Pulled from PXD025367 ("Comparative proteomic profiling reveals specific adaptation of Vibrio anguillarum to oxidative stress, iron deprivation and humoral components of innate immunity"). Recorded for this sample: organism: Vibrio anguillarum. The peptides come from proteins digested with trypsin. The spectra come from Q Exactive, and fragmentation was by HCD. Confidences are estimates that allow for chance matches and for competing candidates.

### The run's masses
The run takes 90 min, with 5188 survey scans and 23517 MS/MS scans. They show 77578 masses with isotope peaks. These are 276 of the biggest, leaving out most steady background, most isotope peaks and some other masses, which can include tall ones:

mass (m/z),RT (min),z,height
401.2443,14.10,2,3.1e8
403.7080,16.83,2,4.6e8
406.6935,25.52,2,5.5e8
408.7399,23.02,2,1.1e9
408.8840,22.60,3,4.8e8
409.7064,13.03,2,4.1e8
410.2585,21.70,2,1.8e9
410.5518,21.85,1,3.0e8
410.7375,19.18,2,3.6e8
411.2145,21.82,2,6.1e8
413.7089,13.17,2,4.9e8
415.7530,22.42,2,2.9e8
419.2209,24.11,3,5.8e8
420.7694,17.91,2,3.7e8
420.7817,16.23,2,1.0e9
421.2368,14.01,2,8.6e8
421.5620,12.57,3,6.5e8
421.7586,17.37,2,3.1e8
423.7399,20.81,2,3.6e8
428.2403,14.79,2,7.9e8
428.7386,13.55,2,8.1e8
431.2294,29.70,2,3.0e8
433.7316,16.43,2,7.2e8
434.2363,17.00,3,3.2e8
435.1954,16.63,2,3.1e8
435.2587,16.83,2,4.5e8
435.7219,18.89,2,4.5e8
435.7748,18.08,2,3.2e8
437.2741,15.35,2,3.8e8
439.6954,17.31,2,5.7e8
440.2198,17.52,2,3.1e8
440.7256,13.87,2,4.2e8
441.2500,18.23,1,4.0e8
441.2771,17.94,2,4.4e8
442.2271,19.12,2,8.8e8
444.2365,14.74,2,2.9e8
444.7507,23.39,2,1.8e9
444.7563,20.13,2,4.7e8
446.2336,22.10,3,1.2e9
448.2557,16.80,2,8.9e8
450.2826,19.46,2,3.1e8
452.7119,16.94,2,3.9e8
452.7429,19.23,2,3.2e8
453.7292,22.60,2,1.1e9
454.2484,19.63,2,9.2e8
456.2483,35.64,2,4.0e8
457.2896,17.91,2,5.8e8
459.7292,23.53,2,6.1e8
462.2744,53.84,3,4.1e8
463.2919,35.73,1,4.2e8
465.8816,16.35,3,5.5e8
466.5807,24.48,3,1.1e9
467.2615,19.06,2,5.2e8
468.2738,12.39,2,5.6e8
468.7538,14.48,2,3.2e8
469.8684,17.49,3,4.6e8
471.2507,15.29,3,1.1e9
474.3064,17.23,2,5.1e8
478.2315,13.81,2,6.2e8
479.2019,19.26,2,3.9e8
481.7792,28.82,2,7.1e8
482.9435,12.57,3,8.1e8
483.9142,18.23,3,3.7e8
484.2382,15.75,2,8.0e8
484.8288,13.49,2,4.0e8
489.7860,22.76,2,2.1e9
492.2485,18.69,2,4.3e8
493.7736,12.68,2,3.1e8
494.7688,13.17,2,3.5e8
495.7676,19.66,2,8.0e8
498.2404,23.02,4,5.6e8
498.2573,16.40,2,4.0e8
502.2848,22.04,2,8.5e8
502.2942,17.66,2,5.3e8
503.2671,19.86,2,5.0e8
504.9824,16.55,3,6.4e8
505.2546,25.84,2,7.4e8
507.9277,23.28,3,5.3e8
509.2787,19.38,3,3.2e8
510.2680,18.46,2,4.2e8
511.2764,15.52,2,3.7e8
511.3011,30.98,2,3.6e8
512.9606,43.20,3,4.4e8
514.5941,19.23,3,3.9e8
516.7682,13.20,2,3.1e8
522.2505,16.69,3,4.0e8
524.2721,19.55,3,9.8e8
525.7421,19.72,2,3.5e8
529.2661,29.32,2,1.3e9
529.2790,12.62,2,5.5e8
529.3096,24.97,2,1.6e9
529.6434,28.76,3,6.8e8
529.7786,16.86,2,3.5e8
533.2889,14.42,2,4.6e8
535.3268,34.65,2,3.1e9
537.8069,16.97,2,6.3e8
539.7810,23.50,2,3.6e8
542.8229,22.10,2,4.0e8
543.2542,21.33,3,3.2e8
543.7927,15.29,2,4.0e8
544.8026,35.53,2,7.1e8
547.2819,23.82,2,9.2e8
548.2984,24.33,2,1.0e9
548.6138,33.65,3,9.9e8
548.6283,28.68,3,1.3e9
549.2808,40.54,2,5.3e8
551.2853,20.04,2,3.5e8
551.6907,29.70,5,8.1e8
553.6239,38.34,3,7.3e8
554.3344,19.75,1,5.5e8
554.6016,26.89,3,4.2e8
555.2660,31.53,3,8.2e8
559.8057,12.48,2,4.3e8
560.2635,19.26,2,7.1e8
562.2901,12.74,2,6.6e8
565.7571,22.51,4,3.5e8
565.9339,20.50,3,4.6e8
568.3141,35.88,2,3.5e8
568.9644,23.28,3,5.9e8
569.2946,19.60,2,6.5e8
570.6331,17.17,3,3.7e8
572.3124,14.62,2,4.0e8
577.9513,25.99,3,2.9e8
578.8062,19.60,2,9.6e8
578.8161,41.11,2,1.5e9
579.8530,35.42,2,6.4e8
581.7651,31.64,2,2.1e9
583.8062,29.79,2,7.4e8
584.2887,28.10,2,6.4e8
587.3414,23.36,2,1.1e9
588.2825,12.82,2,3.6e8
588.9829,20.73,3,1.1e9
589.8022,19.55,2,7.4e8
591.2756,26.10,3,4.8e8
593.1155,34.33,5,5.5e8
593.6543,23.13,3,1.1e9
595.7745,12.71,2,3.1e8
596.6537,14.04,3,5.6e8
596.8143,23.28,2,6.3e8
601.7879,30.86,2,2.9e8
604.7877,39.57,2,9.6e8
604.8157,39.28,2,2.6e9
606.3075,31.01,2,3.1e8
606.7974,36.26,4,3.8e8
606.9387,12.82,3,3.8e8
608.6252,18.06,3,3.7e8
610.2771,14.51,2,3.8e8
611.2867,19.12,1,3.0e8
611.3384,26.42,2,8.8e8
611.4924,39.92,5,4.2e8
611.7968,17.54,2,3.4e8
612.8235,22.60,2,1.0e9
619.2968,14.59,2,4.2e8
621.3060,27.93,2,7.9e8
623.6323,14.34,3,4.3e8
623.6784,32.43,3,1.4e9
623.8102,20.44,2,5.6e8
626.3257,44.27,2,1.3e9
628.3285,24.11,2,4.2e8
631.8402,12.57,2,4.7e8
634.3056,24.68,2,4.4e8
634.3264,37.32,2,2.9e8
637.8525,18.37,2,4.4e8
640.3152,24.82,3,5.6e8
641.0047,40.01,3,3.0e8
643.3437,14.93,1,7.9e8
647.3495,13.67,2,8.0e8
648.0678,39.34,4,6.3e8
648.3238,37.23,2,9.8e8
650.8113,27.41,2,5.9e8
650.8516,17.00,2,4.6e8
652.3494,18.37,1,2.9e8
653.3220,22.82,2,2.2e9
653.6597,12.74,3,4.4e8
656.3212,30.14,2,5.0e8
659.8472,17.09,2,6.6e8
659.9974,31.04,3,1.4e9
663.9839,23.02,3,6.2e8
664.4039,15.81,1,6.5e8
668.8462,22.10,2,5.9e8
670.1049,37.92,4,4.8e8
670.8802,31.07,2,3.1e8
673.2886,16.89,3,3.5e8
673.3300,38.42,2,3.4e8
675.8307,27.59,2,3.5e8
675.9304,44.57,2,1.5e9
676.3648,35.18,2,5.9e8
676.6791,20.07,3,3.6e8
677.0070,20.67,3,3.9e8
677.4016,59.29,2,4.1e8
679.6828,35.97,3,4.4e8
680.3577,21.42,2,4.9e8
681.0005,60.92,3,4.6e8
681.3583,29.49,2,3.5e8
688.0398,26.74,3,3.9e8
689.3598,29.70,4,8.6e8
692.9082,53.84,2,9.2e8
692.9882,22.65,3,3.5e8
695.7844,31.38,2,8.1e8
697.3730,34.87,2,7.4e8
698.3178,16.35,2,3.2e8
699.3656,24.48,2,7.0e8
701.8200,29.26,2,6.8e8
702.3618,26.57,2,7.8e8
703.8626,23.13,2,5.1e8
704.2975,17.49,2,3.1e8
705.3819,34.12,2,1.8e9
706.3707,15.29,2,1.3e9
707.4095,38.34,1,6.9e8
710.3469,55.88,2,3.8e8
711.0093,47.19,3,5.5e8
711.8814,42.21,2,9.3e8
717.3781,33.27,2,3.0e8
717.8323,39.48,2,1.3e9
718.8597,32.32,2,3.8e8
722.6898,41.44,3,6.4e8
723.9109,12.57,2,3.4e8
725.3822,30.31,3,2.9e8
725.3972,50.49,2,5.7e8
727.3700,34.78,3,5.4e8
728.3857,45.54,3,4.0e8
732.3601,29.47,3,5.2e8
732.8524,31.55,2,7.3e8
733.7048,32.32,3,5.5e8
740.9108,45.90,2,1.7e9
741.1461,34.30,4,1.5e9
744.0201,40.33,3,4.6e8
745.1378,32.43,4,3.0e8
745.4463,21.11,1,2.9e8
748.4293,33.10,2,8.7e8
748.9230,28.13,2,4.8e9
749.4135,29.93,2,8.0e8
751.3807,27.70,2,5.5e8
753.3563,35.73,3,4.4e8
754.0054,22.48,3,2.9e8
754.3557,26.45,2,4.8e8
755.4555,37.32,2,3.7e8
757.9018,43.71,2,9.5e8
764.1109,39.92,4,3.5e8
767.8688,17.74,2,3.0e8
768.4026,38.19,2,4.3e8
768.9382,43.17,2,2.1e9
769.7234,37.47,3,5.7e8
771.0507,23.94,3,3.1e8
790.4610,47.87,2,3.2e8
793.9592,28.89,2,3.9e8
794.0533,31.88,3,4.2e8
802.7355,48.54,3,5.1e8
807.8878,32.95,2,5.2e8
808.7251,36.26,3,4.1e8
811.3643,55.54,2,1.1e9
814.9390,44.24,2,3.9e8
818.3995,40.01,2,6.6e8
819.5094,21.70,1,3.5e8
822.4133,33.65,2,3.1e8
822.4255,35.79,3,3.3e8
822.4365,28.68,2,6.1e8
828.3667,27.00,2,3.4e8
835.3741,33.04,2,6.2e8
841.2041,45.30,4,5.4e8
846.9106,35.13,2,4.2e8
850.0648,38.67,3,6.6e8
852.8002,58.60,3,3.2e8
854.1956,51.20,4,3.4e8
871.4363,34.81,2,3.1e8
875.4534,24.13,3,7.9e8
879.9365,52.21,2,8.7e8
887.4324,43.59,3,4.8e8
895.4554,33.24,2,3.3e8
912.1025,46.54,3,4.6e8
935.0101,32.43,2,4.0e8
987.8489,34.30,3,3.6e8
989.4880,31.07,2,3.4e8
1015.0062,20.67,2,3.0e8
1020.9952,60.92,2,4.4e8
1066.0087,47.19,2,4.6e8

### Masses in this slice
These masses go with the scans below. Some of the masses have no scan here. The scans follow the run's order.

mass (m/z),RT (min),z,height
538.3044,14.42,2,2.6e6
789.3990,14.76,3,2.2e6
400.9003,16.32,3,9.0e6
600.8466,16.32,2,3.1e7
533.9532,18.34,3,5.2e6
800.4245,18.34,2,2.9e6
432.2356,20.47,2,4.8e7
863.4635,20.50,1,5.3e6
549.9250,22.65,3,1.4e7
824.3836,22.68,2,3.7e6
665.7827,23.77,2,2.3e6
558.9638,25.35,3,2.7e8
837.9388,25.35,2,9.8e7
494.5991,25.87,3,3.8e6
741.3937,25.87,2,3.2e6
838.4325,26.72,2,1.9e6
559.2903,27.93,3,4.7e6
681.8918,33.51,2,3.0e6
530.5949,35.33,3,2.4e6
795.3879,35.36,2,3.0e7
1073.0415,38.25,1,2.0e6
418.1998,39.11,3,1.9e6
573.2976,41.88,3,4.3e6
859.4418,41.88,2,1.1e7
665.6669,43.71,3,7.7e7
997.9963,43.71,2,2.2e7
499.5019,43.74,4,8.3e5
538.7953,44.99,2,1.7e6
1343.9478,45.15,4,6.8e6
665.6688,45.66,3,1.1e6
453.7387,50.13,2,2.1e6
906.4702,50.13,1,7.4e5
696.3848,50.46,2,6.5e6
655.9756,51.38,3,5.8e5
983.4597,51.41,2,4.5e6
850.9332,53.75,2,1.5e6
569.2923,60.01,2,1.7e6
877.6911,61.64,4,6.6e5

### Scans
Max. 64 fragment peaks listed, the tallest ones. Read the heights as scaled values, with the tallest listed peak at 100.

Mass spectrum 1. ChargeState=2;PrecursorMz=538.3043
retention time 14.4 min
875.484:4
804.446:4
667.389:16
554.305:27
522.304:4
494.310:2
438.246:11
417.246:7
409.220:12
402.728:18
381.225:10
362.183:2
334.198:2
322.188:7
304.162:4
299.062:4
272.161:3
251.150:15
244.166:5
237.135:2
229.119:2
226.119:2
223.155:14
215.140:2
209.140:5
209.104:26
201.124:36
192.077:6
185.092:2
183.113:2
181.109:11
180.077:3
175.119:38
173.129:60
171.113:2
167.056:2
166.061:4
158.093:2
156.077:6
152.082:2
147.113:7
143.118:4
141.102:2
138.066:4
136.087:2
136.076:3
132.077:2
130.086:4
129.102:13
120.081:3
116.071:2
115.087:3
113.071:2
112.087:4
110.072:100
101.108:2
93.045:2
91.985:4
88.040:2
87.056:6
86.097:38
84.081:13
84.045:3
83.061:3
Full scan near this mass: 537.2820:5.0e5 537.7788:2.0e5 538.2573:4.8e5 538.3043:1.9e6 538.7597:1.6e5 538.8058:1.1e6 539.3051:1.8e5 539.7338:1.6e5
Peptide matches: {"SLAHIHLER": "99%"}
Fragment assignments: 110.072 = imm(H), 173.129 = a2, 175.119 = y1, 86.097 = imm(L/I), 201.124 = b2, 554.305 = y4, 209.104 = AH internal, 402.728 = y6++, 667.389 = y5, 251.150 = HI internal, 223.155 = HI-CO internal, 409.220 = b4, 181.109 = AH-CO internal, 438.246 = y7++, 381.225 = a4, 417.246 = y3, 322.188 = LAH internal, 244.166 = a3, 875.484 = y7, 304.162 = y2, 804.446 = y6, 112.087 = imm(R-NH3), 522.304 = b5, 84.045 = imm(E-H2O), 272.161 = b3, 494.310 = a5, 158.093 = y1-NH3, 334.198 = y5++, 183.113 = b2-H2O

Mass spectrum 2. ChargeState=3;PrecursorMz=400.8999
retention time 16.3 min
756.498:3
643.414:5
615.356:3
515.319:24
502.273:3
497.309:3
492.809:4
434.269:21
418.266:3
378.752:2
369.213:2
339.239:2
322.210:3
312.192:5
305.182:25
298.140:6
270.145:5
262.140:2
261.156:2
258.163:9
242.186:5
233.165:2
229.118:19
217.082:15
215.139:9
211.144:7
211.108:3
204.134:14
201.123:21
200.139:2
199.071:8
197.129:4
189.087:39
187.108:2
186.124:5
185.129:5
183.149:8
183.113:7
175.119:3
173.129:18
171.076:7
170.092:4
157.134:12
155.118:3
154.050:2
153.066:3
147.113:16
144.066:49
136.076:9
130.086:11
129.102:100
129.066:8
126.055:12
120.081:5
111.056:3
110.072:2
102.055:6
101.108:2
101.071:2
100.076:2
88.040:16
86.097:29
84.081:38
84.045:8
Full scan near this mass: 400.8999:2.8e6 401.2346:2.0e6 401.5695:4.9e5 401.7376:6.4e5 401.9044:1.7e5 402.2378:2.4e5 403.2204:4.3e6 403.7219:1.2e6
Peptide matches: {"DTVEIKPITGK": "99%"}
Fragment assignments: 129.102 = y1-H2O, 189.087 = a2, 84.081 = imm(K-NH3), 86.097 = imm(L/I), 305.182 = y3, 515.319 = y5, 201.123 = y4-NH3++, 434.269 = y8-H2O++, 229.118 = VE internal, 88.040 = a1, 147.113 = y1, 217.082 = b2, 204.134 = y2, 130.086 = y1-NH3, 215.139 = IT internal, 258.163 = y5++, 183.149 = PI-CO internal, 199.071 = b2-H2O, 84.045 = imm(E-H2O), 211.144 = PI internal, 298.140 = b3-H2O, 102.055 = imm(E), 643.414 = y6, 242.186 = IK internal, 186.124 = y2-H2O, 312.192 = PIT internal, 492.809 = y9++, 197.129 = IT-H2O internal, 497.309 = y5-H2O, 756.498 = y7, 418.266 = y4, 211.108 = VE-H2O internal, 322.210 = y6++, 369.213 = PITG internal, 378.752 = y7++, 187.108 = y2-NH3, 101.108 = imm(K), 339.239 = IKP internal

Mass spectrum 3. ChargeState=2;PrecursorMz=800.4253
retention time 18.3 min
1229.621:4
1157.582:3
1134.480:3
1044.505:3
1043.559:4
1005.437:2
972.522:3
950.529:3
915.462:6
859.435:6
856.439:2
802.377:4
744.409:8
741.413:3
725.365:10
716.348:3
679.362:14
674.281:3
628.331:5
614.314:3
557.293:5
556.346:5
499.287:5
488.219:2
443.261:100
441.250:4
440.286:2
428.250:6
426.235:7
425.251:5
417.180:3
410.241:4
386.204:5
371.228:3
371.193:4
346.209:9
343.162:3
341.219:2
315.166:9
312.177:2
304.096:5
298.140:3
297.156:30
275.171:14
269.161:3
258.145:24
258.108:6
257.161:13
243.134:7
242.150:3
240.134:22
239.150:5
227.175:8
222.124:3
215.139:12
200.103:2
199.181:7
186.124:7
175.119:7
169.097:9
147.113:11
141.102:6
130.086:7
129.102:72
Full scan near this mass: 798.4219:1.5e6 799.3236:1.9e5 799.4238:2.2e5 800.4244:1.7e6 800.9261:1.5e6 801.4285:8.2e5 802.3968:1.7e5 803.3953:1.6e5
Peptide matches: {"LEKGEAIDGMIPAQK": "99%"}
Fragment assignments: 443.261 = y4, 129.102 = y1-H2O, 297.156 = PAQ internal, 258.145 = y2-NH3, 275.171 = y2, 679.362 = y13++, 257.161 = y2-H2O, 215.139 = a2, 147.113 = y1, 346.209 = y3, 315.166 = EKG internal, 169.097 = PA internal, 744.409 = y7, 426.235 = y4-NH3, 243.134 = b2, 130.086 = y1-NH3, 186.124 = KG internal, 859.435 = y8, 428.250 = b4, 141.102 = PA-CO internal, 258.108 = GEA internal, 557.293 = b5, 556.346 = y5, 628.331 = b6, 425.251 = y4-H2O, 386.204 = KGEA internal, 304.096 = DGM internal, 1229.621 = y12, 410.241 = b4-H2O, 1043.559 = y10, 371.193 = GEAI internal, 1044.505 = b10, 972.522 = y9, 1157.582 = b11, 741.413 = b7, 371.228 = b3, 417.180 = IDGM internal, 856.439 = b8, 200.103 = AQ internal

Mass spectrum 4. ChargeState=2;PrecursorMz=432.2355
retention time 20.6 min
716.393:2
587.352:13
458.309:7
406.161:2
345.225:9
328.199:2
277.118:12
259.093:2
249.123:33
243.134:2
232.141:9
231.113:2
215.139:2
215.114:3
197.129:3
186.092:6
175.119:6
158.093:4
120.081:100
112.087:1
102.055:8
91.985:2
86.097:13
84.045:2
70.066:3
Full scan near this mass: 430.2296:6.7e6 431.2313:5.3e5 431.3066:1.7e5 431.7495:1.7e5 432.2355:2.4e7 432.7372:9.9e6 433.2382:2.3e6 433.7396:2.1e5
Peptide matches: {"FEEILGR": "99%"}
Fragment assignments: 120.081 = imm(F), 249.123 = a2, 86.097 = imm(L/I), 587.352 = y5, 277.118 = b2, 232.141 = y2, 345.225 = y3, 102.055 = imm(E), 458.309 = y4, 175.119 = y1, 158.093 = y1-NH3, 215.114 = y2-NH3, 259.093 = EE internal, 716.393 = y6, 406.161 = b3, 328.199 = y3-NH3, 84.045 = imm(E-H2O), 243.134 = EI internal, 215.139 = EI-CO internal, 112.087 = imm(R-NH3)

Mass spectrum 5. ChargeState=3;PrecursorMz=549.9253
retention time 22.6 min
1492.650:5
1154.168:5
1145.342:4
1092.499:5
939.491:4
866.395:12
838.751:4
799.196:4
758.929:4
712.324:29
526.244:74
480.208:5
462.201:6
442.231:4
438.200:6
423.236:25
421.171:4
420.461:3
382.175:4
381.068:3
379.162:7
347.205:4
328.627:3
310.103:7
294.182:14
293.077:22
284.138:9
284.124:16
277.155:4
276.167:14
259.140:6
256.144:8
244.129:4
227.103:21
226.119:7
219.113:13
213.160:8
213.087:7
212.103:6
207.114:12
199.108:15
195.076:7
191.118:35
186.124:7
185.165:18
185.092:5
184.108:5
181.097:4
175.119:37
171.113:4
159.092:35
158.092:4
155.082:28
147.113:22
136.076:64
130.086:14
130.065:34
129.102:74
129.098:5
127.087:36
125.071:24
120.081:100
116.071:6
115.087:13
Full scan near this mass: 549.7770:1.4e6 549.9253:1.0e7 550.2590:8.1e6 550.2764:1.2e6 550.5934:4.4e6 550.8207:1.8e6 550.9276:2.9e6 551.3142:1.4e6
Peptide matches: {"NPDKTPEGPWCFTR": "99%"}
Fragment assignments: 120.081 = imm(F), 526.244 = y4, 175.119 = y1, 159.092 = imm(W), 712.324 = y5, 423.236 = y3, 284.124 = PEG internal, 276.167 = y2, 219.113 = b4-H2O++, 866.395 = y7, 195.076 = b2-NH3, 310.103 = b3-NH3, 438.200 = b4-NH3, 212.103 = b2, 259.140 = y2-NH3, 184.108 = a2, 1092.499 = y9, 158.092 = y1-NH3, 442.231 = PDKT internal

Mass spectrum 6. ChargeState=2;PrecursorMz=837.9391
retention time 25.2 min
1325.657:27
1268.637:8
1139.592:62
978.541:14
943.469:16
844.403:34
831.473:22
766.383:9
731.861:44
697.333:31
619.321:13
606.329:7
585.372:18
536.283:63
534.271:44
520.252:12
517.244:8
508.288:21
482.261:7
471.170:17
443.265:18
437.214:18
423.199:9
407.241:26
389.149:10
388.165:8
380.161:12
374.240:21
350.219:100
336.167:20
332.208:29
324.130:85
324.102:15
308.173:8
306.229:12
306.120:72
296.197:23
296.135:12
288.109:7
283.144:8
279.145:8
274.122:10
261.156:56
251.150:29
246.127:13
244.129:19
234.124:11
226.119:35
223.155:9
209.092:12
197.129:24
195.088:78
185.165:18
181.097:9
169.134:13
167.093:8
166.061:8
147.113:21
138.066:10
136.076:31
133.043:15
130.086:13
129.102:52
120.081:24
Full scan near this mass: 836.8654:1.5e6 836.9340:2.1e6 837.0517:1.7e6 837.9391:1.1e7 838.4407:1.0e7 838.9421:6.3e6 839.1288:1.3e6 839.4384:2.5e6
Peptide matches: {"VLHGEPVVFYC[Carbamidomethyl]LNK": "99%"}
Fragment assignments: 350.219 = b3, 324.130 = HGE internal, 195.088 = HG internal, 306.120 = HGE-H2O internal, 536.283 = b5, 1139.592 = y9, 261.156 = y2, 129.102 = y1-H2O, 731.861 = y12++, 534.271 = y4, 844.403 = y6, 697.333 = y5, 136.076 = imm(Y), 251.150 = LH internal, 332.208 = b3-H2O, 1325.657 = y11, 407.241 = b4, 120.081 = imm(F), 197.129 = PV internal, 296.197 = PVV internal, 831.473 = b8, 508.288 = a5, 147.113 = y1, 374.240 = y3, 244.129 = y2-NH3, 185.165 = a2, 443.265 = PVVF internal, 437.214 = LHGE internal, 471.170 = FYC[Carbamidomethyl] internal, 943.469 = y7, 133.043 = imm(C(cam)), 324.102 = YC[Carbamidomethyl] internal, 978.541 = b9, 169.134 = PV-CO internal, 130.086 = y1-NH3, 246.127 = C[Carbamidomethyl]L-CO internal, 274.122 = C[Carbamidomethyl]L internal, 223.155 = LH-CO internal, 1268.637 = y10, 308.173 = LHG internal, 517.244 = y4-NH3, 388.165 = C[Carbamidomethyl]LN internal, 167.093 = HG-CO internal, 606.329 = PVVFY internal

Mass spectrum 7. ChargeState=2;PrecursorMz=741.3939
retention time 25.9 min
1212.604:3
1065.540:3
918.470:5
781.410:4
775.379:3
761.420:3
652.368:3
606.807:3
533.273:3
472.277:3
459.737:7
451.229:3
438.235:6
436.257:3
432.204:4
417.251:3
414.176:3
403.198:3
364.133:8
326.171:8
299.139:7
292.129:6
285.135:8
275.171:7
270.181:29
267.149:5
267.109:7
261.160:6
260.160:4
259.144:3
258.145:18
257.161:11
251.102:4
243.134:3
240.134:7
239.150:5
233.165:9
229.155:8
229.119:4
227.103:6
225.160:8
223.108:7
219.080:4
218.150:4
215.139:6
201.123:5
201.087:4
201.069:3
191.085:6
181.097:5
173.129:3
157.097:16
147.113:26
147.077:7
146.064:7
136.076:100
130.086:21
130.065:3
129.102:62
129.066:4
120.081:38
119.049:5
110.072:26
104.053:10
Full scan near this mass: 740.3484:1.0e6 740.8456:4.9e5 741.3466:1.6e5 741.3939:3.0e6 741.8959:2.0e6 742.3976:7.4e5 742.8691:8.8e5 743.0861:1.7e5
Peptide matches: {"GVIFFHETLYQK": "99%"}
Fragment assignments: 136.076 = imm(Y), 129.102 = a2, 120.081 = imm(F), 270.181 = b3, 110.072 = imm(H), 147.113 = y1, 130.086 = y1-NH3, 258.145 = y2-NH3, 157.097 = b2, 257.161 = y2-H2O, 233.165 = IF-CO internal, 285.135 = FH internal, 459.737 = y7++, 275.171 = y2, 267.109 = HE internal, 292.129 = YQ internal, 215.139 = TL internal, 261.160 = IF internal, 438.235 = y3, 918.470 = y7, 781.410 = y6, 432.204 = FFH internal, 417.251 = b4, 533.273 = y8++, 652.368 = y5, 1065.540 = y8, 1212.604 = y9, 451.229 = y7-NH3++, 606.807 = y9++, 414.176 = FHE internal

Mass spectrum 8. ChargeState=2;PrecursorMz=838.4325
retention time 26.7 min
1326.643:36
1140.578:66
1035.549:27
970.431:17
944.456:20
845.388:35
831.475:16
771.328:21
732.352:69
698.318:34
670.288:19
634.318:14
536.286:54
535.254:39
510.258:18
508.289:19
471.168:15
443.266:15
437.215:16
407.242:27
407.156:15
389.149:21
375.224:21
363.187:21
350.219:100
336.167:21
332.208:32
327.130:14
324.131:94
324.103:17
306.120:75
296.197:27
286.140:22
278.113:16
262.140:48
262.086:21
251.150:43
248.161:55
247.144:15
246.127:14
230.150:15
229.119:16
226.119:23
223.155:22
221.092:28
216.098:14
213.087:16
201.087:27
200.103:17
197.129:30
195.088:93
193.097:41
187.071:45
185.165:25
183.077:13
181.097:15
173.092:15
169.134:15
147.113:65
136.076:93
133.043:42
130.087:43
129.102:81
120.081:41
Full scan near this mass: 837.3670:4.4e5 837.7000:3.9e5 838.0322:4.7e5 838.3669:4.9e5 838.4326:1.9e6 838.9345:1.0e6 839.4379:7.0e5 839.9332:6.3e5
Compared with scan 6, this peptide measures about 0.99 Da heavier. Recurring here: scan 6's b3, b4, b5, b8 and y1. Shifted by that mass: that scan's y2 to 262.140, y3 to 375.224, y4 to 535.254, y5 to 698.318, y6 to 845.388.
Peptide matches: {"VLHGEPVVFYC[Carbamidomethyl]LN[Deamidated]K": "99%"}
Fragment assignments: 350.219 = b3, 324.131 = HGE internal, 195.088 = HG internal, 136.076 = imm(Y), 129.102 = y1-H2O, 306.120 = HGE-H2O internal, 732.352 = y12++, 1140.578 = y9, 147.113 = y1, 536.286 = b5, 262.140 = y2, 187.071 = GE internal, 130.087 = y1-NH3, 251.150 = LH internal, 133.043 = imm(C(cam)), 120.081 = imm(F), 535.254 = y4, 1326.643 = y11, 845.388 = y6, 698.318 = y5, 332.208 = b3-H2O, 197.129 = PV internal, 407.242 = b4, 296.197 = PVV internal, 185.165 = a2, 223.155 = LH-CO internal, 389.149 = C[Carbamidomethyl]LN[Deamidated] internal, 375.224 = y3, 944.456 = y7, 508.289 = a5, 324.103 = YC[Carbamidomethyl] internal, 831.475 = b8, 229.119 = LN[Deamidated] internal, 437.215 = LHGE internal, 169.134 = PV-CO internal, 247.144 = VF internal, 471.168 = FYC[Carbamidomethyl] internal, 443.266 = PVVF internal

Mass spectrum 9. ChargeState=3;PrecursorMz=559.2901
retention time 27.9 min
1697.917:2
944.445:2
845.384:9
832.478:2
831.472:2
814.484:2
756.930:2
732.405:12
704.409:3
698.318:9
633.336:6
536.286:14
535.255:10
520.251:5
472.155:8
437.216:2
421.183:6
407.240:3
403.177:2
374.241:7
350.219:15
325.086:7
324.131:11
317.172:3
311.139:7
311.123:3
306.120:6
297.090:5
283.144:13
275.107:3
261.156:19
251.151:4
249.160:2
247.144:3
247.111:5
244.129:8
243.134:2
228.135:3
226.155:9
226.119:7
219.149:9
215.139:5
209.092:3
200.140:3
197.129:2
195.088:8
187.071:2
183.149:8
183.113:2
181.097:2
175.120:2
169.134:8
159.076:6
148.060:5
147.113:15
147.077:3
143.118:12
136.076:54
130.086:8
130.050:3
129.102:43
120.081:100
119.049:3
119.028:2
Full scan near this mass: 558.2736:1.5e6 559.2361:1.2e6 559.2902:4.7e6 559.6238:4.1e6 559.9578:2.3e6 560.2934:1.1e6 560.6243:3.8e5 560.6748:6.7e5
Peptide matches: {"VLHGEPVVFYC[Carbamidomethyl]LN[Deamidated]K": "45%"}
Fragment assignments: 120.081 = imm(F), 136.076 = imm(Y), 129.102 = y1-H2O, 350.219 = b3, 147.113 = y1, 536.286 = b5, 283.144 = FY-CO internal, 732.405 = b7, 324.131 = HGE internal, 535.255 = y4, 219.149 = VF-CO internal, 845.384 = y6, 698.318 = y5, 130.086 = y1-NH3, 195.088 = HG internal, 244.129 = y2-H2O, 169.134 = PV-CO internal, 311.139 = FY internal, 306.120 = HGE-H2O internal, 159.076 = GE-CO internal, 421.183 = HGEP internal, 633.336 = b6, 251.151 = LH internal, 704.409 = a7, 247.144 = VF internal, 407.240 = b4, 317.172 = b6++, 187.071 = GE internal, 197.129 = PV internal, 437.216 = LHGE internal, 831.472 = b8

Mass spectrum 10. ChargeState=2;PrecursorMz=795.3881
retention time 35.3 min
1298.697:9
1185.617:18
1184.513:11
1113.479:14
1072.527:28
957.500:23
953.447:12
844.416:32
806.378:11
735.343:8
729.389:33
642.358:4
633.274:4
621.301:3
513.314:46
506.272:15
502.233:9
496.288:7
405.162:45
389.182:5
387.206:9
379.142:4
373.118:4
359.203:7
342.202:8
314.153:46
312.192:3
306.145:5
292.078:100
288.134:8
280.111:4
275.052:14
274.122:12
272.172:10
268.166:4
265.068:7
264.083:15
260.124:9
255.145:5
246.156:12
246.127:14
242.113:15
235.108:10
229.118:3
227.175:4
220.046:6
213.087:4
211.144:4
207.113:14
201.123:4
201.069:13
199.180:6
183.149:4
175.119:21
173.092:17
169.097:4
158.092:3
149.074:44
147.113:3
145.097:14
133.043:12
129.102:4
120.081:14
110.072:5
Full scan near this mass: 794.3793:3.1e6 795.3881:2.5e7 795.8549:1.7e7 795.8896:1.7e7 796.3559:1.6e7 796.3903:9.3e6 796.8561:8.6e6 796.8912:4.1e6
Peptide matches: {"MC[Carbamidomethyl]LLDIDSEPAVAR": "99%"}
Fragment assignments: 292.078 = b2, 513.314 = y5, 405.162 = b3, 729.389 = y7, 844.416 = y8, 1072.527 = y10, 957.500 = y9, 175.119 = y1, 1185.617 = y11, 264.083 = a2, 246.127 = C[Carbamidomethyl]L-CO internal, 274.122 = C[Carbamidomethyl]L internal, 246.156 = y2, 133.043 = imm(C(cam)), 1298.697 = y12, 502.233 = C[Carbamidomethyl]LLD internal, 387.206 = C[Carbamidomethyl]LL internal, 342.202 = LLD internal, 496.288 = y5-NH3, 199.180 = LL-CO internal, 268.166 = PAV internal, 633.274 = b5, 642.358 = y6, 169.097 = PA internal, 227.175 = LL internal, 201.123 = LD-CO internal, 229.118 = LD internal, 158.092 = y1-NH3

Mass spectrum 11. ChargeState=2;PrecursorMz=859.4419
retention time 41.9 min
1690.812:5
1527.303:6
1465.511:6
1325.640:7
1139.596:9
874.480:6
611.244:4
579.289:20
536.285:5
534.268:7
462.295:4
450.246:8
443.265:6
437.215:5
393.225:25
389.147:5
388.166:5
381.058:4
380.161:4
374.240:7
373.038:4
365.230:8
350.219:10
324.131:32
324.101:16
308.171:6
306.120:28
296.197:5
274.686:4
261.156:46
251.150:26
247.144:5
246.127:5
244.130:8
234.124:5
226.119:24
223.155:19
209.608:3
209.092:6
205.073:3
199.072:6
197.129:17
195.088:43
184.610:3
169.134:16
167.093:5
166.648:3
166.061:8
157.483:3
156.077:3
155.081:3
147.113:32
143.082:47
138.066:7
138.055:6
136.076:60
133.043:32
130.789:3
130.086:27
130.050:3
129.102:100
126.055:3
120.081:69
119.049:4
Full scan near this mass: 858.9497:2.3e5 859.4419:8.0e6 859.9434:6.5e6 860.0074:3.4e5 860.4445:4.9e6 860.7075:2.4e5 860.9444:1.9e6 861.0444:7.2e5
Relative to scan 6, the neutral mass is about 43.01 Da heavier. Shared peaks include scan 6's y1, y2, y3, y4 and y9. Shifted by that mass: that scan's b3 to 393.225, b4 to 450.246, b5 to 579.289, b8 to 874.480.
Peptide matches: {"[Carbamyl]-VLHGEPVVFYC[Carbamidomethyl]LNK": "85%"}
Fragment assignments: 129.102 = y1-H2O, 120.081 = imm(F), 136.076 = imm(Y), 143.082 = b1, 261.156 = y2, 195.088 = HG internal, 324.131 = HGE internal, 133.043 = imm(C(cam)), 147.113 = y1, 306.120 = HGE-H2O internal, 130.086 = y1-NH3, 251.150 = LH internal, 393.225 = b3, 579.289 = b5, 223.155 = LH-CO internal, 197.129 = PV internal, 169.134 = PV-CO internal, 324.101 = YC[Carbamidomethyl] internal, 1139.596 = y9, 244.130 = y2-NH3, 450.246 = b4, 365.230 = a3, 534.268 = y4, 374.240 = y3, 308.171 = LHG internal, 874.480 = b8, 443.265 = PVVF internal, 247.144 = VF internal, 437.215 = LHGE internal, 388.166 = C[Carbamidomethyl]LN internal, 296.197 = PVV internal, 167.093 = HG-CO internal

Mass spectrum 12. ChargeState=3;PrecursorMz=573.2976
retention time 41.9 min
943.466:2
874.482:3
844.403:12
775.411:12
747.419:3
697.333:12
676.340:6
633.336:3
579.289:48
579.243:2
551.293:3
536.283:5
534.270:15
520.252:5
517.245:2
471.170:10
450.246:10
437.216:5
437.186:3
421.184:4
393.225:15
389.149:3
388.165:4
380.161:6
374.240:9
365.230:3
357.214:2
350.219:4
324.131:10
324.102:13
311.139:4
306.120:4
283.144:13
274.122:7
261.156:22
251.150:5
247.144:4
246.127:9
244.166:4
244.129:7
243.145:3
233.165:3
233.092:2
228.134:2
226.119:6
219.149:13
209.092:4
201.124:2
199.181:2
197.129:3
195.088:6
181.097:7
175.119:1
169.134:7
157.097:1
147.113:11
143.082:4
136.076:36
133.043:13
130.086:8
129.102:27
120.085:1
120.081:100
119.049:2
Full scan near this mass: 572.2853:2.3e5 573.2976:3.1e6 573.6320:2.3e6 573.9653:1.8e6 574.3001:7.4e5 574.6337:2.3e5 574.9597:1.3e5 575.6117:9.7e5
Same neutral mass as scan 11, in a different charge state and at about the same time. The peaks in common include scan 11's b3, b4, b5, b8, y1, y2, y3 and y4.
Peptide matches: {"[Carbamyl]-VLHGEPVVFYC[Carbamidomethyl]LNK": "90%"}
Fragment assignments: 120.081 = imm(F), 579.289 = b5, 136.076 = imm(Y), 129.102 = y1-H2O, 261.156 = y2, 393.225 = b3, 534.270 = y4, 283.144 = FY-CO internal, 133.043 = imm(C(cam)), 324.102 = YC[Carbamidomethyl] internal, 219.149 = VF-CO internal, 844.403 = y6, 775.411 = b7, 697.333 = y5, 147.113 = y1, 450.246 = b4, 324.131 = HGE internal, 471.170 = FYC[Carbamidomethyl] internal, 374.240 = y3, 246.127 = C[Carbamidomethyl]L-CO internal, 130.086 = y1-NH3, 169.134 = PV-CO internal, 244.129 = y2-NH3, 274.122 = C[Carbamidomethyl]L internal, 195.088 = HG internal, 676.340 = b6, 437.216 = LHGE internal, 251.150 = LH internal, 421.184 = HGEP internal, 311.139 = FY internal, 388.165 = C[Carbamidomethyl]LN internal, 247.144 = VF internal, 143.082 = b1, 306.120 = HGE-H2O internal, 365.230 = a3, 747.419 = a7, 874.482 = b8, 551.293 = a5, 197.129 = PV internal, 437.186 = YC[Carbamidomethyl]L internal, 243.145 = y2-H2O, 228.134 = LN internal, 357.214 = y3-NH3, 517.245 = y4-NH3, 943.466 = y7

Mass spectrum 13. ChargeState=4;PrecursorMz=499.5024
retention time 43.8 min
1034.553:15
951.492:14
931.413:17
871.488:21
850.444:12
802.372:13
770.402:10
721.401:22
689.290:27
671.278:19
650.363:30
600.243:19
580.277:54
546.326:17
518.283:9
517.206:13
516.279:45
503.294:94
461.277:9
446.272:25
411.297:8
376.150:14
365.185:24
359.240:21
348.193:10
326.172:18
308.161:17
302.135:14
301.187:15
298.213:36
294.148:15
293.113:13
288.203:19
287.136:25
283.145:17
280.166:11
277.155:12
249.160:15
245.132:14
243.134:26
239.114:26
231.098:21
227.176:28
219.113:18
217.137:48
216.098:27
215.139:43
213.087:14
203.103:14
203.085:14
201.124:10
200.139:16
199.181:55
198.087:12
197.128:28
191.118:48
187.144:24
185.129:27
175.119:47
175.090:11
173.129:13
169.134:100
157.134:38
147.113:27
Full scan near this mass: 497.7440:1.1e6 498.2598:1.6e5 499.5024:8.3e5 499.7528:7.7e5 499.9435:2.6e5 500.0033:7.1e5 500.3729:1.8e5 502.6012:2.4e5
Peptide matches: {"HTYDTALEITEAFGSAIR": "99%"}
Fragment assignments: 503.294 = y5, 175.119 = y1, 650.363 = y6, 216.098 = GSA internal, 689.290 = b6, 239.114 = b2, 446.272 = y4, 721.401 = y7, 359.240 = y3, 600.243 = b5-H2O, 671.278 = b6-H2O, 288.203 = y2, 931.413 = b8, 951.492 = y9, 302.135 = TEA internal, 517.206 = b4, 802.372 = b7, 850.444 = y8, 198.087 = GSA-H2O internal

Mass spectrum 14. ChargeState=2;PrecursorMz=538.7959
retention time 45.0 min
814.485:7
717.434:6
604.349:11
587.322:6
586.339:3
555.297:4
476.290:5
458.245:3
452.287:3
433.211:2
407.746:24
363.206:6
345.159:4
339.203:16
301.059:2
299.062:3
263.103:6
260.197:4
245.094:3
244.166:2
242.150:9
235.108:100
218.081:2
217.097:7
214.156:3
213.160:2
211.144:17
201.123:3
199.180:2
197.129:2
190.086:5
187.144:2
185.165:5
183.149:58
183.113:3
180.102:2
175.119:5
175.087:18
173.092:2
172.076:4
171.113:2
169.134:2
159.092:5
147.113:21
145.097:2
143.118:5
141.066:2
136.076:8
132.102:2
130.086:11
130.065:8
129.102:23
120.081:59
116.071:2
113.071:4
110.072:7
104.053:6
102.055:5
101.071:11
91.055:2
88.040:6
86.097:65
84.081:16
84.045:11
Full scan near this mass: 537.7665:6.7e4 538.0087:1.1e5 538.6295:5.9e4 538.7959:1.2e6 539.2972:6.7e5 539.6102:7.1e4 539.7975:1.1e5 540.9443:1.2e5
Peptide matches: {"DFPIQLCLK": "99%"}
Fragment assignments: 235.108 = a2, 86.097 = imm(L/I), 120.081 = imm(F), 183.149 = PI-CO internal, 407.746 = y7++, 129.102 = y1-H2O, 147.113 = y1, 211.144 = PI internal, 84.081 = imm(K-NH3), 339.203 = PIQ internal, 130.086 = y1-NH3, 101.071 = imm(Q), 84.045 = imm(Q-NH3), 604.349 = y5, 242.150 = IQ internal, 814.485 = y7, 587.322 = y5-NH3, 88.040 = a1, 363.206 = y3, 263.103 = b2, 717.434 = y6, 476.290 = y4, 260.197 = y2, 555.297 = PIQLC internal, 345.159 = QLC internal, 214.156 = IQ-CO internal, 458.245 = IQLC internal, 452.287 = PIQL internal, 245.094 = b2-H2O

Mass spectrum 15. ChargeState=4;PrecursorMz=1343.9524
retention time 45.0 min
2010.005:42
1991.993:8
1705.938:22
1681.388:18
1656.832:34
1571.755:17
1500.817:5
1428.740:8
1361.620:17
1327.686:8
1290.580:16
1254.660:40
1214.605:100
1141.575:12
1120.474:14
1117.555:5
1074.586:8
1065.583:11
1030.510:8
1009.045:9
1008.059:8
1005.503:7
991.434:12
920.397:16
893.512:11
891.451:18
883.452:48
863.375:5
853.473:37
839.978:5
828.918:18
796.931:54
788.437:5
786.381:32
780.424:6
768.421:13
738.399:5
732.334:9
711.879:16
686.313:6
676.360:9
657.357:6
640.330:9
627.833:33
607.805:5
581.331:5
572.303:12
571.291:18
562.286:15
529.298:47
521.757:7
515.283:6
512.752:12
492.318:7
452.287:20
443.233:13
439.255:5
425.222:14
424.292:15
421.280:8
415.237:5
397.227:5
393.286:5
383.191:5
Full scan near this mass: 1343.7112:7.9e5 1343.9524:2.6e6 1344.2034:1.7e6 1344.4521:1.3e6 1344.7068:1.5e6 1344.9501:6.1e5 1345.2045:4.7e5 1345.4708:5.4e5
Peptide matches: no peptide assigned

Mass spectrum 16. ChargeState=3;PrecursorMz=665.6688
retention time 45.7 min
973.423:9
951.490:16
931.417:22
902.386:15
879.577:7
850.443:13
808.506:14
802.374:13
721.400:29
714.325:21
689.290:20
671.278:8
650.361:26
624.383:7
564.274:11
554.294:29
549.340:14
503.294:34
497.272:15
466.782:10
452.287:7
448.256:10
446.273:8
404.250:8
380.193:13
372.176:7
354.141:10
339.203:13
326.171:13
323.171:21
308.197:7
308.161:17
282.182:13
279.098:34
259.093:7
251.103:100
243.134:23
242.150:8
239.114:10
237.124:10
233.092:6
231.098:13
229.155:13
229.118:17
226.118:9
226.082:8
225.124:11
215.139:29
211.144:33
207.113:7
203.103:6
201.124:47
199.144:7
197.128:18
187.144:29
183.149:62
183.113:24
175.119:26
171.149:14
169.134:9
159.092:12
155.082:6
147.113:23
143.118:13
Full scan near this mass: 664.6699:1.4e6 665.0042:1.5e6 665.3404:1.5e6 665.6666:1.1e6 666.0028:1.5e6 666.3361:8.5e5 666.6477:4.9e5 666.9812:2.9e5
The same neutral mass as scan 13, at another charge, but 2 min later. Shared peaks include that scan's b8, y1, y4, y5, y6, y7, y8 and y9.
Peptide matches: {"HTYDTALEITEAFGSAIR": "99%"}
Fragment assignments: 503.294 = y5, 721.400 = y7, 175.119 = y1, 650.361 = y6, 931.417 = b8, 689.290 = b6, 951.490 = y9, 802.374 = b7, 850.443 = y8, 564.274 = b10-H2O++, 239.114 = b2, 671.278 = b6-H2O, 446.273 = y4

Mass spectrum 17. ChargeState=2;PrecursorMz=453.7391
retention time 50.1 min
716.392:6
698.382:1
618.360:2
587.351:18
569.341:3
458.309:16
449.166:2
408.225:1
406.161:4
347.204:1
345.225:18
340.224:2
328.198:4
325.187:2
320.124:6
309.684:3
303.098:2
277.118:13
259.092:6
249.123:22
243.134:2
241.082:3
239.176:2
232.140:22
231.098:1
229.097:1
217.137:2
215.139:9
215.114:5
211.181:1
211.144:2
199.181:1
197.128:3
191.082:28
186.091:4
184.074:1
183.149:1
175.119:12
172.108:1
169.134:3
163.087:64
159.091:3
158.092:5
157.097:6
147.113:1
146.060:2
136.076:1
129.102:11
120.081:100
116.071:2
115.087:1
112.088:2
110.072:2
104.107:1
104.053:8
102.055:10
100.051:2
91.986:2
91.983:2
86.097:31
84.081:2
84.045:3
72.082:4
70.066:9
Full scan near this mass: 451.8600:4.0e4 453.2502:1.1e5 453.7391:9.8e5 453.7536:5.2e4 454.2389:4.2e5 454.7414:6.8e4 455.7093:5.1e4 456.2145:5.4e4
Against scan 4, this peptide measures about 43.01 Da heavier. Recurring here: scan 4's y1, y2, y3, y4, y5 and y6. Moved by the same mass: scan 4's b2 to 320.124, b3 to 449.166.
Peptide matches: {"[Carbamyl]-FEEILGR": "85%"}
Fragment assignments: 120.081 = imm(F), 163.087 = a1, 86.097 = imm(L/I), 191.082 = b1, 232.140 = y2, 587.351 = y5, 345.225 = y3, 458.309 = y4, 175.119 = y1, 102.055 = imm(E), 215.139 = EI-CO internal, 320.124 = b2, 259.092 = EE internal, 716.392 = y6, 215.114 = y2-NH3, 158.092 = y1-NH3, 328.198 = y3-NH3, 84.045 = imm(E-H2O), 569.341 = y5-H2O, 241.082 = EE-H2O internal, 449.166 = b3, 112.088 = imm(R-NH3), 243.134 = EI internal, 698.382 = y6-H2O, 231.098 = EE-CO internal

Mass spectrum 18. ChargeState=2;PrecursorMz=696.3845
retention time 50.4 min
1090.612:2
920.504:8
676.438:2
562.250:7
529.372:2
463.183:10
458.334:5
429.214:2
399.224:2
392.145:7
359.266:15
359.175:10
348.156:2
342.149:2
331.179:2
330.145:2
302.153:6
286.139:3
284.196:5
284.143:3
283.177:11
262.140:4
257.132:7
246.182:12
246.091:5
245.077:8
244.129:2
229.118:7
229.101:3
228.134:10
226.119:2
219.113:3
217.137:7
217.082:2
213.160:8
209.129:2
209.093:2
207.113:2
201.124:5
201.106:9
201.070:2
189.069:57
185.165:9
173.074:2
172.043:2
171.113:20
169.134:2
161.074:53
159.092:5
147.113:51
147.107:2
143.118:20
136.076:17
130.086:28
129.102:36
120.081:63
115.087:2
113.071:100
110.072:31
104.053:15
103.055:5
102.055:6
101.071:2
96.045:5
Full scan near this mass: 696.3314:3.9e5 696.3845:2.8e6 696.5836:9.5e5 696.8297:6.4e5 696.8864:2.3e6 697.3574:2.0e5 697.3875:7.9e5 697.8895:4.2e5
Peptide matches: {"GMLGLDEFAVLVK": "50%", "GMIGIDEFAVLVK": "50%"}
Fragment assignments (best match): 120.081 = imm(F), 189.069 = b2, 161.074 = a2, 147.113 = y1, 129.102 = y1-H2O, 130.086 = y1-NH3, 171.113 = LG internal, 143.118 = LG-CO internal, 359.266 = y3, 104.053 = imm(M), 246.182 = y2, 463.183 = DEFA internal, 359.175 = b4, 185.165 = VL-CO internal, 213.160 = VL internal, 245.077 = DE internal, 920.504 = y8, 392.145 = DEF internal, 229.118 = LD internal, 302.153 = b3, 102.055 = imm(E), 284.196 = LGL internal, 201.124 = LD-CO internal, 458.334 = y4, 219.113 = FA internal, 286.139 = GLD internal, 284.143 = b3-H2O, 399.224 = LGLD internal, 529.372 = y5, 676.438 = y6, 1090.612 = y10, 331.179 = a4, 330.145 = EFA-H2O internal, 348.156 = EFA internal, 217.082 = DE-CO internal

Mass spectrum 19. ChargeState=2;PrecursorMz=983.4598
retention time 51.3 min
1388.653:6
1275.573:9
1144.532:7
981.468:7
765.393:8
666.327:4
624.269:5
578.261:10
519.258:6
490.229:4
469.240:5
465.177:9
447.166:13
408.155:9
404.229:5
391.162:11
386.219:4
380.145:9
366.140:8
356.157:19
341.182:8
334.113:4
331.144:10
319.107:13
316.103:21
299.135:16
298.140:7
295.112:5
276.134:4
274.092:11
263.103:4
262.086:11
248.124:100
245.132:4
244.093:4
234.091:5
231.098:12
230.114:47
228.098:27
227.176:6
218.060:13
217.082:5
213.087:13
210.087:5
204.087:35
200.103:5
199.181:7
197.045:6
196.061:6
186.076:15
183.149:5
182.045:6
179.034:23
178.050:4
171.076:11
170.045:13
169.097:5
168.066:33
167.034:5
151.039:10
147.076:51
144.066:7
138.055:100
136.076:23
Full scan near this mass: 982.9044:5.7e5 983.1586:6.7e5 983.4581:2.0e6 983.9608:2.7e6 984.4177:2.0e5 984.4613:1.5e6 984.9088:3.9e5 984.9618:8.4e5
Peptide matches: {"KFQDFVSEYMLIGC[Carbamidomethyl]TQ": "99%"}
Fragment assignments: 248.124 = y2, 147.076 = y1, 230.114 = y2-H2O, 136.076 = imm(Y), 319.107 = GC[Carbamidomethyl]T internal, 447.166 = y4-H2O, 231.098 = y2-NH3, 391.162 = FQD internal, 331.144 = IGC[Carbamidomethyl] internal, 578.261 = y5, 380.145 = SEY internal, 1275.573 = b10, 408.155 = y3, 465.177 = y4, 765.393 = b6, 1144.532 = b9, 981.468 = b8, 519.258 = b4, 1388.653 = b11, 404.229 = b3, 490.229 = QDFV internal, 666.327 = b5, 386.219 = b3-H2O

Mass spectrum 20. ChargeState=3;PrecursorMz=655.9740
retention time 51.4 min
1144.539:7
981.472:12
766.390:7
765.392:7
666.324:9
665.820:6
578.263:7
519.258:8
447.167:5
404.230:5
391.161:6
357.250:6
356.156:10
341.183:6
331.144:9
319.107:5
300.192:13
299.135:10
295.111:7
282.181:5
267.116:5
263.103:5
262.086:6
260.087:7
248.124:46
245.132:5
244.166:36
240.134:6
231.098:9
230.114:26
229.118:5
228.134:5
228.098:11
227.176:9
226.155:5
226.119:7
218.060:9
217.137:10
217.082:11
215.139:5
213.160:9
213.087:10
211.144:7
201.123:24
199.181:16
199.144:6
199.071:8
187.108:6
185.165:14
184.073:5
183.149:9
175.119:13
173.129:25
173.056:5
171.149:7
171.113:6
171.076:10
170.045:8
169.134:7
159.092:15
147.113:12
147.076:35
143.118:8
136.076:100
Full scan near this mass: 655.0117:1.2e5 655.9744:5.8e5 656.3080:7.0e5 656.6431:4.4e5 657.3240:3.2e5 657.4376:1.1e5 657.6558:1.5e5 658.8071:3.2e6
Same neutral mass as scan 19, at another charge and at about the same time. Shared peaks include that scan's b4, b5, b6, b8, b9, y1, y2 and y5.
Peptide matches: {"KFQDFVSEYMLIGC[Carbamidomethyl]TQ": "99%"}
Fragment assignments: 136.076 = imm(Y), 248.124 = y2, 147.076 = y1, 230.114 = y2-H2O, 981.472 = b8, 666.324 = b5, 331.144 = IGC[Carbamidomethyl] internal, 231.098 = y2-NH3, 519.258 = b4, 1144.539 = b9, 578.263 = y5, 765.392 = b6, 391.161 = FQD internal, 319.107 = GC[Carbamidomethyl]T internal, 447.167 = y4-H2O, 404.230 = b3

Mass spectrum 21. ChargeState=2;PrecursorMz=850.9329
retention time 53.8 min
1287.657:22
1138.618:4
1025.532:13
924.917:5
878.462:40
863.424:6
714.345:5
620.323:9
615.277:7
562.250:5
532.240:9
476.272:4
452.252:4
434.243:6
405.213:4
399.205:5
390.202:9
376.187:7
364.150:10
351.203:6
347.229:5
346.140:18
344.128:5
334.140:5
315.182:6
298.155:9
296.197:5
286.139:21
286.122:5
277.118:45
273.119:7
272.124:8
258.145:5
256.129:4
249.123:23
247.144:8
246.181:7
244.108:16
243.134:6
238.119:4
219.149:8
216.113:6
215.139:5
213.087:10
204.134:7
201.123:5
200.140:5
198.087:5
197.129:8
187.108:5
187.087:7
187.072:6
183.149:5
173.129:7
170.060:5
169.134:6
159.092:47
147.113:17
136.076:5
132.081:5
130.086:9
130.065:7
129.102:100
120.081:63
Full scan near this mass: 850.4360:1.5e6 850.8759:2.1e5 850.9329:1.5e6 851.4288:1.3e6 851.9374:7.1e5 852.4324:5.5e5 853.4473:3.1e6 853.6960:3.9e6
Peptide matches: none found

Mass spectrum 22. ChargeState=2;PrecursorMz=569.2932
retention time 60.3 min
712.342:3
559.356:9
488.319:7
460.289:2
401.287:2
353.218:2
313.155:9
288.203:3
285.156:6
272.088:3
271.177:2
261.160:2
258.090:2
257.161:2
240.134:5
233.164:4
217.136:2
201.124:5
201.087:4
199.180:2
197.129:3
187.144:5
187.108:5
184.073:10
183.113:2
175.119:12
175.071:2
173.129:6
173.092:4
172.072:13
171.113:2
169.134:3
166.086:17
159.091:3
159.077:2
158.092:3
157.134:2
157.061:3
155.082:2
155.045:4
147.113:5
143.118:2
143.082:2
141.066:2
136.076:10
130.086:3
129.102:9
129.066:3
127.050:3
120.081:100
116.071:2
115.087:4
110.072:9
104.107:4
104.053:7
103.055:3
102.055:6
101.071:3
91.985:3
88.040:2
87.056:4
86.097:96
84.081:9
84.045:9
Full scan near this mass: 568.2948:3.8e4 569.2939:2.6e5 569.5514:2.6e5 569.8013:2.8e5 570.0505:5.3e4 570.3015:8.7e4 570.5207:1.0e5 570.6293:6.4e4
Peptide matches: {"AGPC[Carbamidomethyl]IGGVIFF": "30%"}
Fragment assignments: 120.081 = imm(F), 86.097 = imm(L/I), 166.086 = y1, 313.155 = y2, 233.164 = IF-CO internal, 101.071 = a2, 129.066 = b2, 712.342 = b8, 258.090 = PC[Carbamidomethyl] internal, 143.118 = IG-CO internal, 261.160 = IF internal, 171.113 = IG internal, 155.082 = GP internal

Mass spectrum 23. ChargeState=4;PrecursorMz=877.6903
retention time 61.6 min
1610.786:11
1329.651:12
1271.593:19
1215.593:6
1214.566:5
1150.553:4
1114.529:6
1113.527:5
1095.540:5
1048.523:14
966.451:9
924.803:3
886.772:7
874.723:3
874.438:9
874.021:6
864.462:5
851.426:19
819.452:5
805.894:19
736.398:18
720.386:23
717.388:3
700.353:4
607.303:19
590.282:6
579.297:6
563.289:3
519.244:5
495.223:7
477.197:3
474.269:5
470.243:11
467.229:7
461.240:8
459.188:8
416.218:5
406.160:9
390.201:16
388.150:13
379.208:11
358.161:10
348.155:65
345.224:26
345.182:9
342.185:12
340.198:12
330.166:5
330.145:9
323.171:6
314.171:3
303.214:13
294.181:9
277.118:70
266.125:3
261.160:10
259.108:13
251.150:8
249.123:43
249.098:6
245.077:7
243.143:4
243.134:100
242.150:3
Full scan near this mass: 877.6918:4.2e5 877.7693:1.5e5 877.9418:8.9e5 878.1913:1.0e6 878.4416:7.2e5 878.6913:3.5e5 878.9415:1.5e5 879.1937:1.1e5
Peptide matches: {"LEFEAFLPMLQHIVNDPNKGTFDDYVEGLR": "99%"}
Fragment assignments: 243.134 = b2, 348.155 = FEA internal, 345.224 = y3, 720.386 = PMLQHI internal, 607.303 = PMLQH internal, 1271.593 = y11, 805.894 = y14++, 851.426 = y7, 736.398 = y6, 390.201 = b3, 388.150 = EFE-H2O internal, 1329.651 = y23++, 340.198 = PNK internal, 342.185 = LPM internal, 470.243 = PMLQ internal, 379.208 = LQH internal, 1610.786 = y14, 406.160 = EFE internal, 966.451 = y8, 330.145 = FEA-H2O internal, 461.240 = EAFL internal, 495.223 = FEAF internal, 467.229 = y12+++, 886.772 = y23+++, 590.282 = b5, 1215.593 = y21++, 1114.529 = y9 13C, 1113.527 = y9, 1214.566 = y10, 474.269 = y4, 519.244 = b4, 1150.553 = y20-NH3++, 700.353 = y12++, 477.197 = EFEA internal

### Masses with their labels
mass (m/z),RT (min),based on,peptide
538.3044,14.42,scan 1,SLAHIHLER
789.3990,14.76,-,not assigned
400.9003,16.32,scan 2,DTVEIKPITGK
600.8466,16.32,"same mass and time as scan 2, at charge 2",DTVEIKPITGK
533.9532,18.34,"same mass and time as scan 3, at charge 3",LEKGEAIDGMIPAQK
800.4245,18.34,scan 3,LEKGEAIDGMIPAQK
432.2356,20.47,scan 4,FEEILGR
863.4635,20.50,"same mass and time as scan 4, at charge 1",FEEILGR
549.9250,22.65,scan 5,NPDKTPEGPWCFTR
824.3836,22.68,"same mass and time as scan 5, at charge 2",NPDKTPEGPWCFTR
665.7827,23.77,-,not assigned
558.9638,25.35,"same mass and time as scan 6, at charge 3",VLHGEPVVFYC[Carbamidomethyl]LNK
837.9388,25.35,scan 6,VLHGEPVVFYC[Carbamidomethyl]LNK
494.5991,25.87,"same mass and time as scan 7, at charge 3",GVIFFHETLYQK
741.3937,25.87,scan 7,GVIFFHETLYQK
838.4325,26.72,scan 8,VLHGEPVVFYC[Carbamidomethyl]LN[Deamidated]K
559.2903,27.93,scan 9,VLHGEPVVFYC[Carbamidomethyl]LN[Deamidated]K (only a guess)
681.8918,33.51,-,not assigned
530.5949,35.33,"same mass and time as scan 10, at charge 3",MC[Carbamidomethyl]LLDIDSEPAVAR
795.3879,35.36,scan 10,MC[Carbamidomethyl]LLDIDSEPAVAR
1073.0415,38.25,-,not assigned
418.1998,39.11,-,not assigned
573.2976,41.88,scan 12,[Carbamyl]-VLHGEPVVFYC[Carbamidomethyl]LNK
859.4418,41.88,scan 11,[Carbamyl]-VLHGEPVVFYC[Carbamidomethyl]LNK
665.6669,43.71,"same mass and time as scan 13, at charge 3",HTYDTALEITEAFGSAIR
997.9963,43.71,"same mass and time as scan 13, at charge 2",HTYDTALEITEAFGSAIR
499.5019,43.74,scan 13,HTYDTALEITEAFGSAIR
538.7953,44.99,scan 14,DFPIQLCLK
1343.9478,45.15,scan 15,not assigned
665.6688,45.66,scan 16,HTYDTALEITEAFGSAIR
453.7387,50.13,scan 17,[Carbamyl]-FEEILGR
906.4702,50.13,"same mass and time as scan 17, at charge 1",[Carbamyl]-FEEILGR
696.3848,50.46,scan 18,GMLGLDEFAVLVK (I or L uncertain)
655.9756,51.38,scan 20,KFQDFVSEYMLIGC[Carbamidomethyl]TQ
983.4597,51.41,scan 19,KFQDFVSEYMLIGC[Carbamidomethyl]TQ
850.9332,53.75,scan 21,not assigned
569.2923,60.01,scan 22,AGPC[Carbamidomethyl]IGGVIFF (only a guess)
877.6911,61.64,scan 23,LEFEAFLPMLQHIVNDPNKGTFDDYVEGLR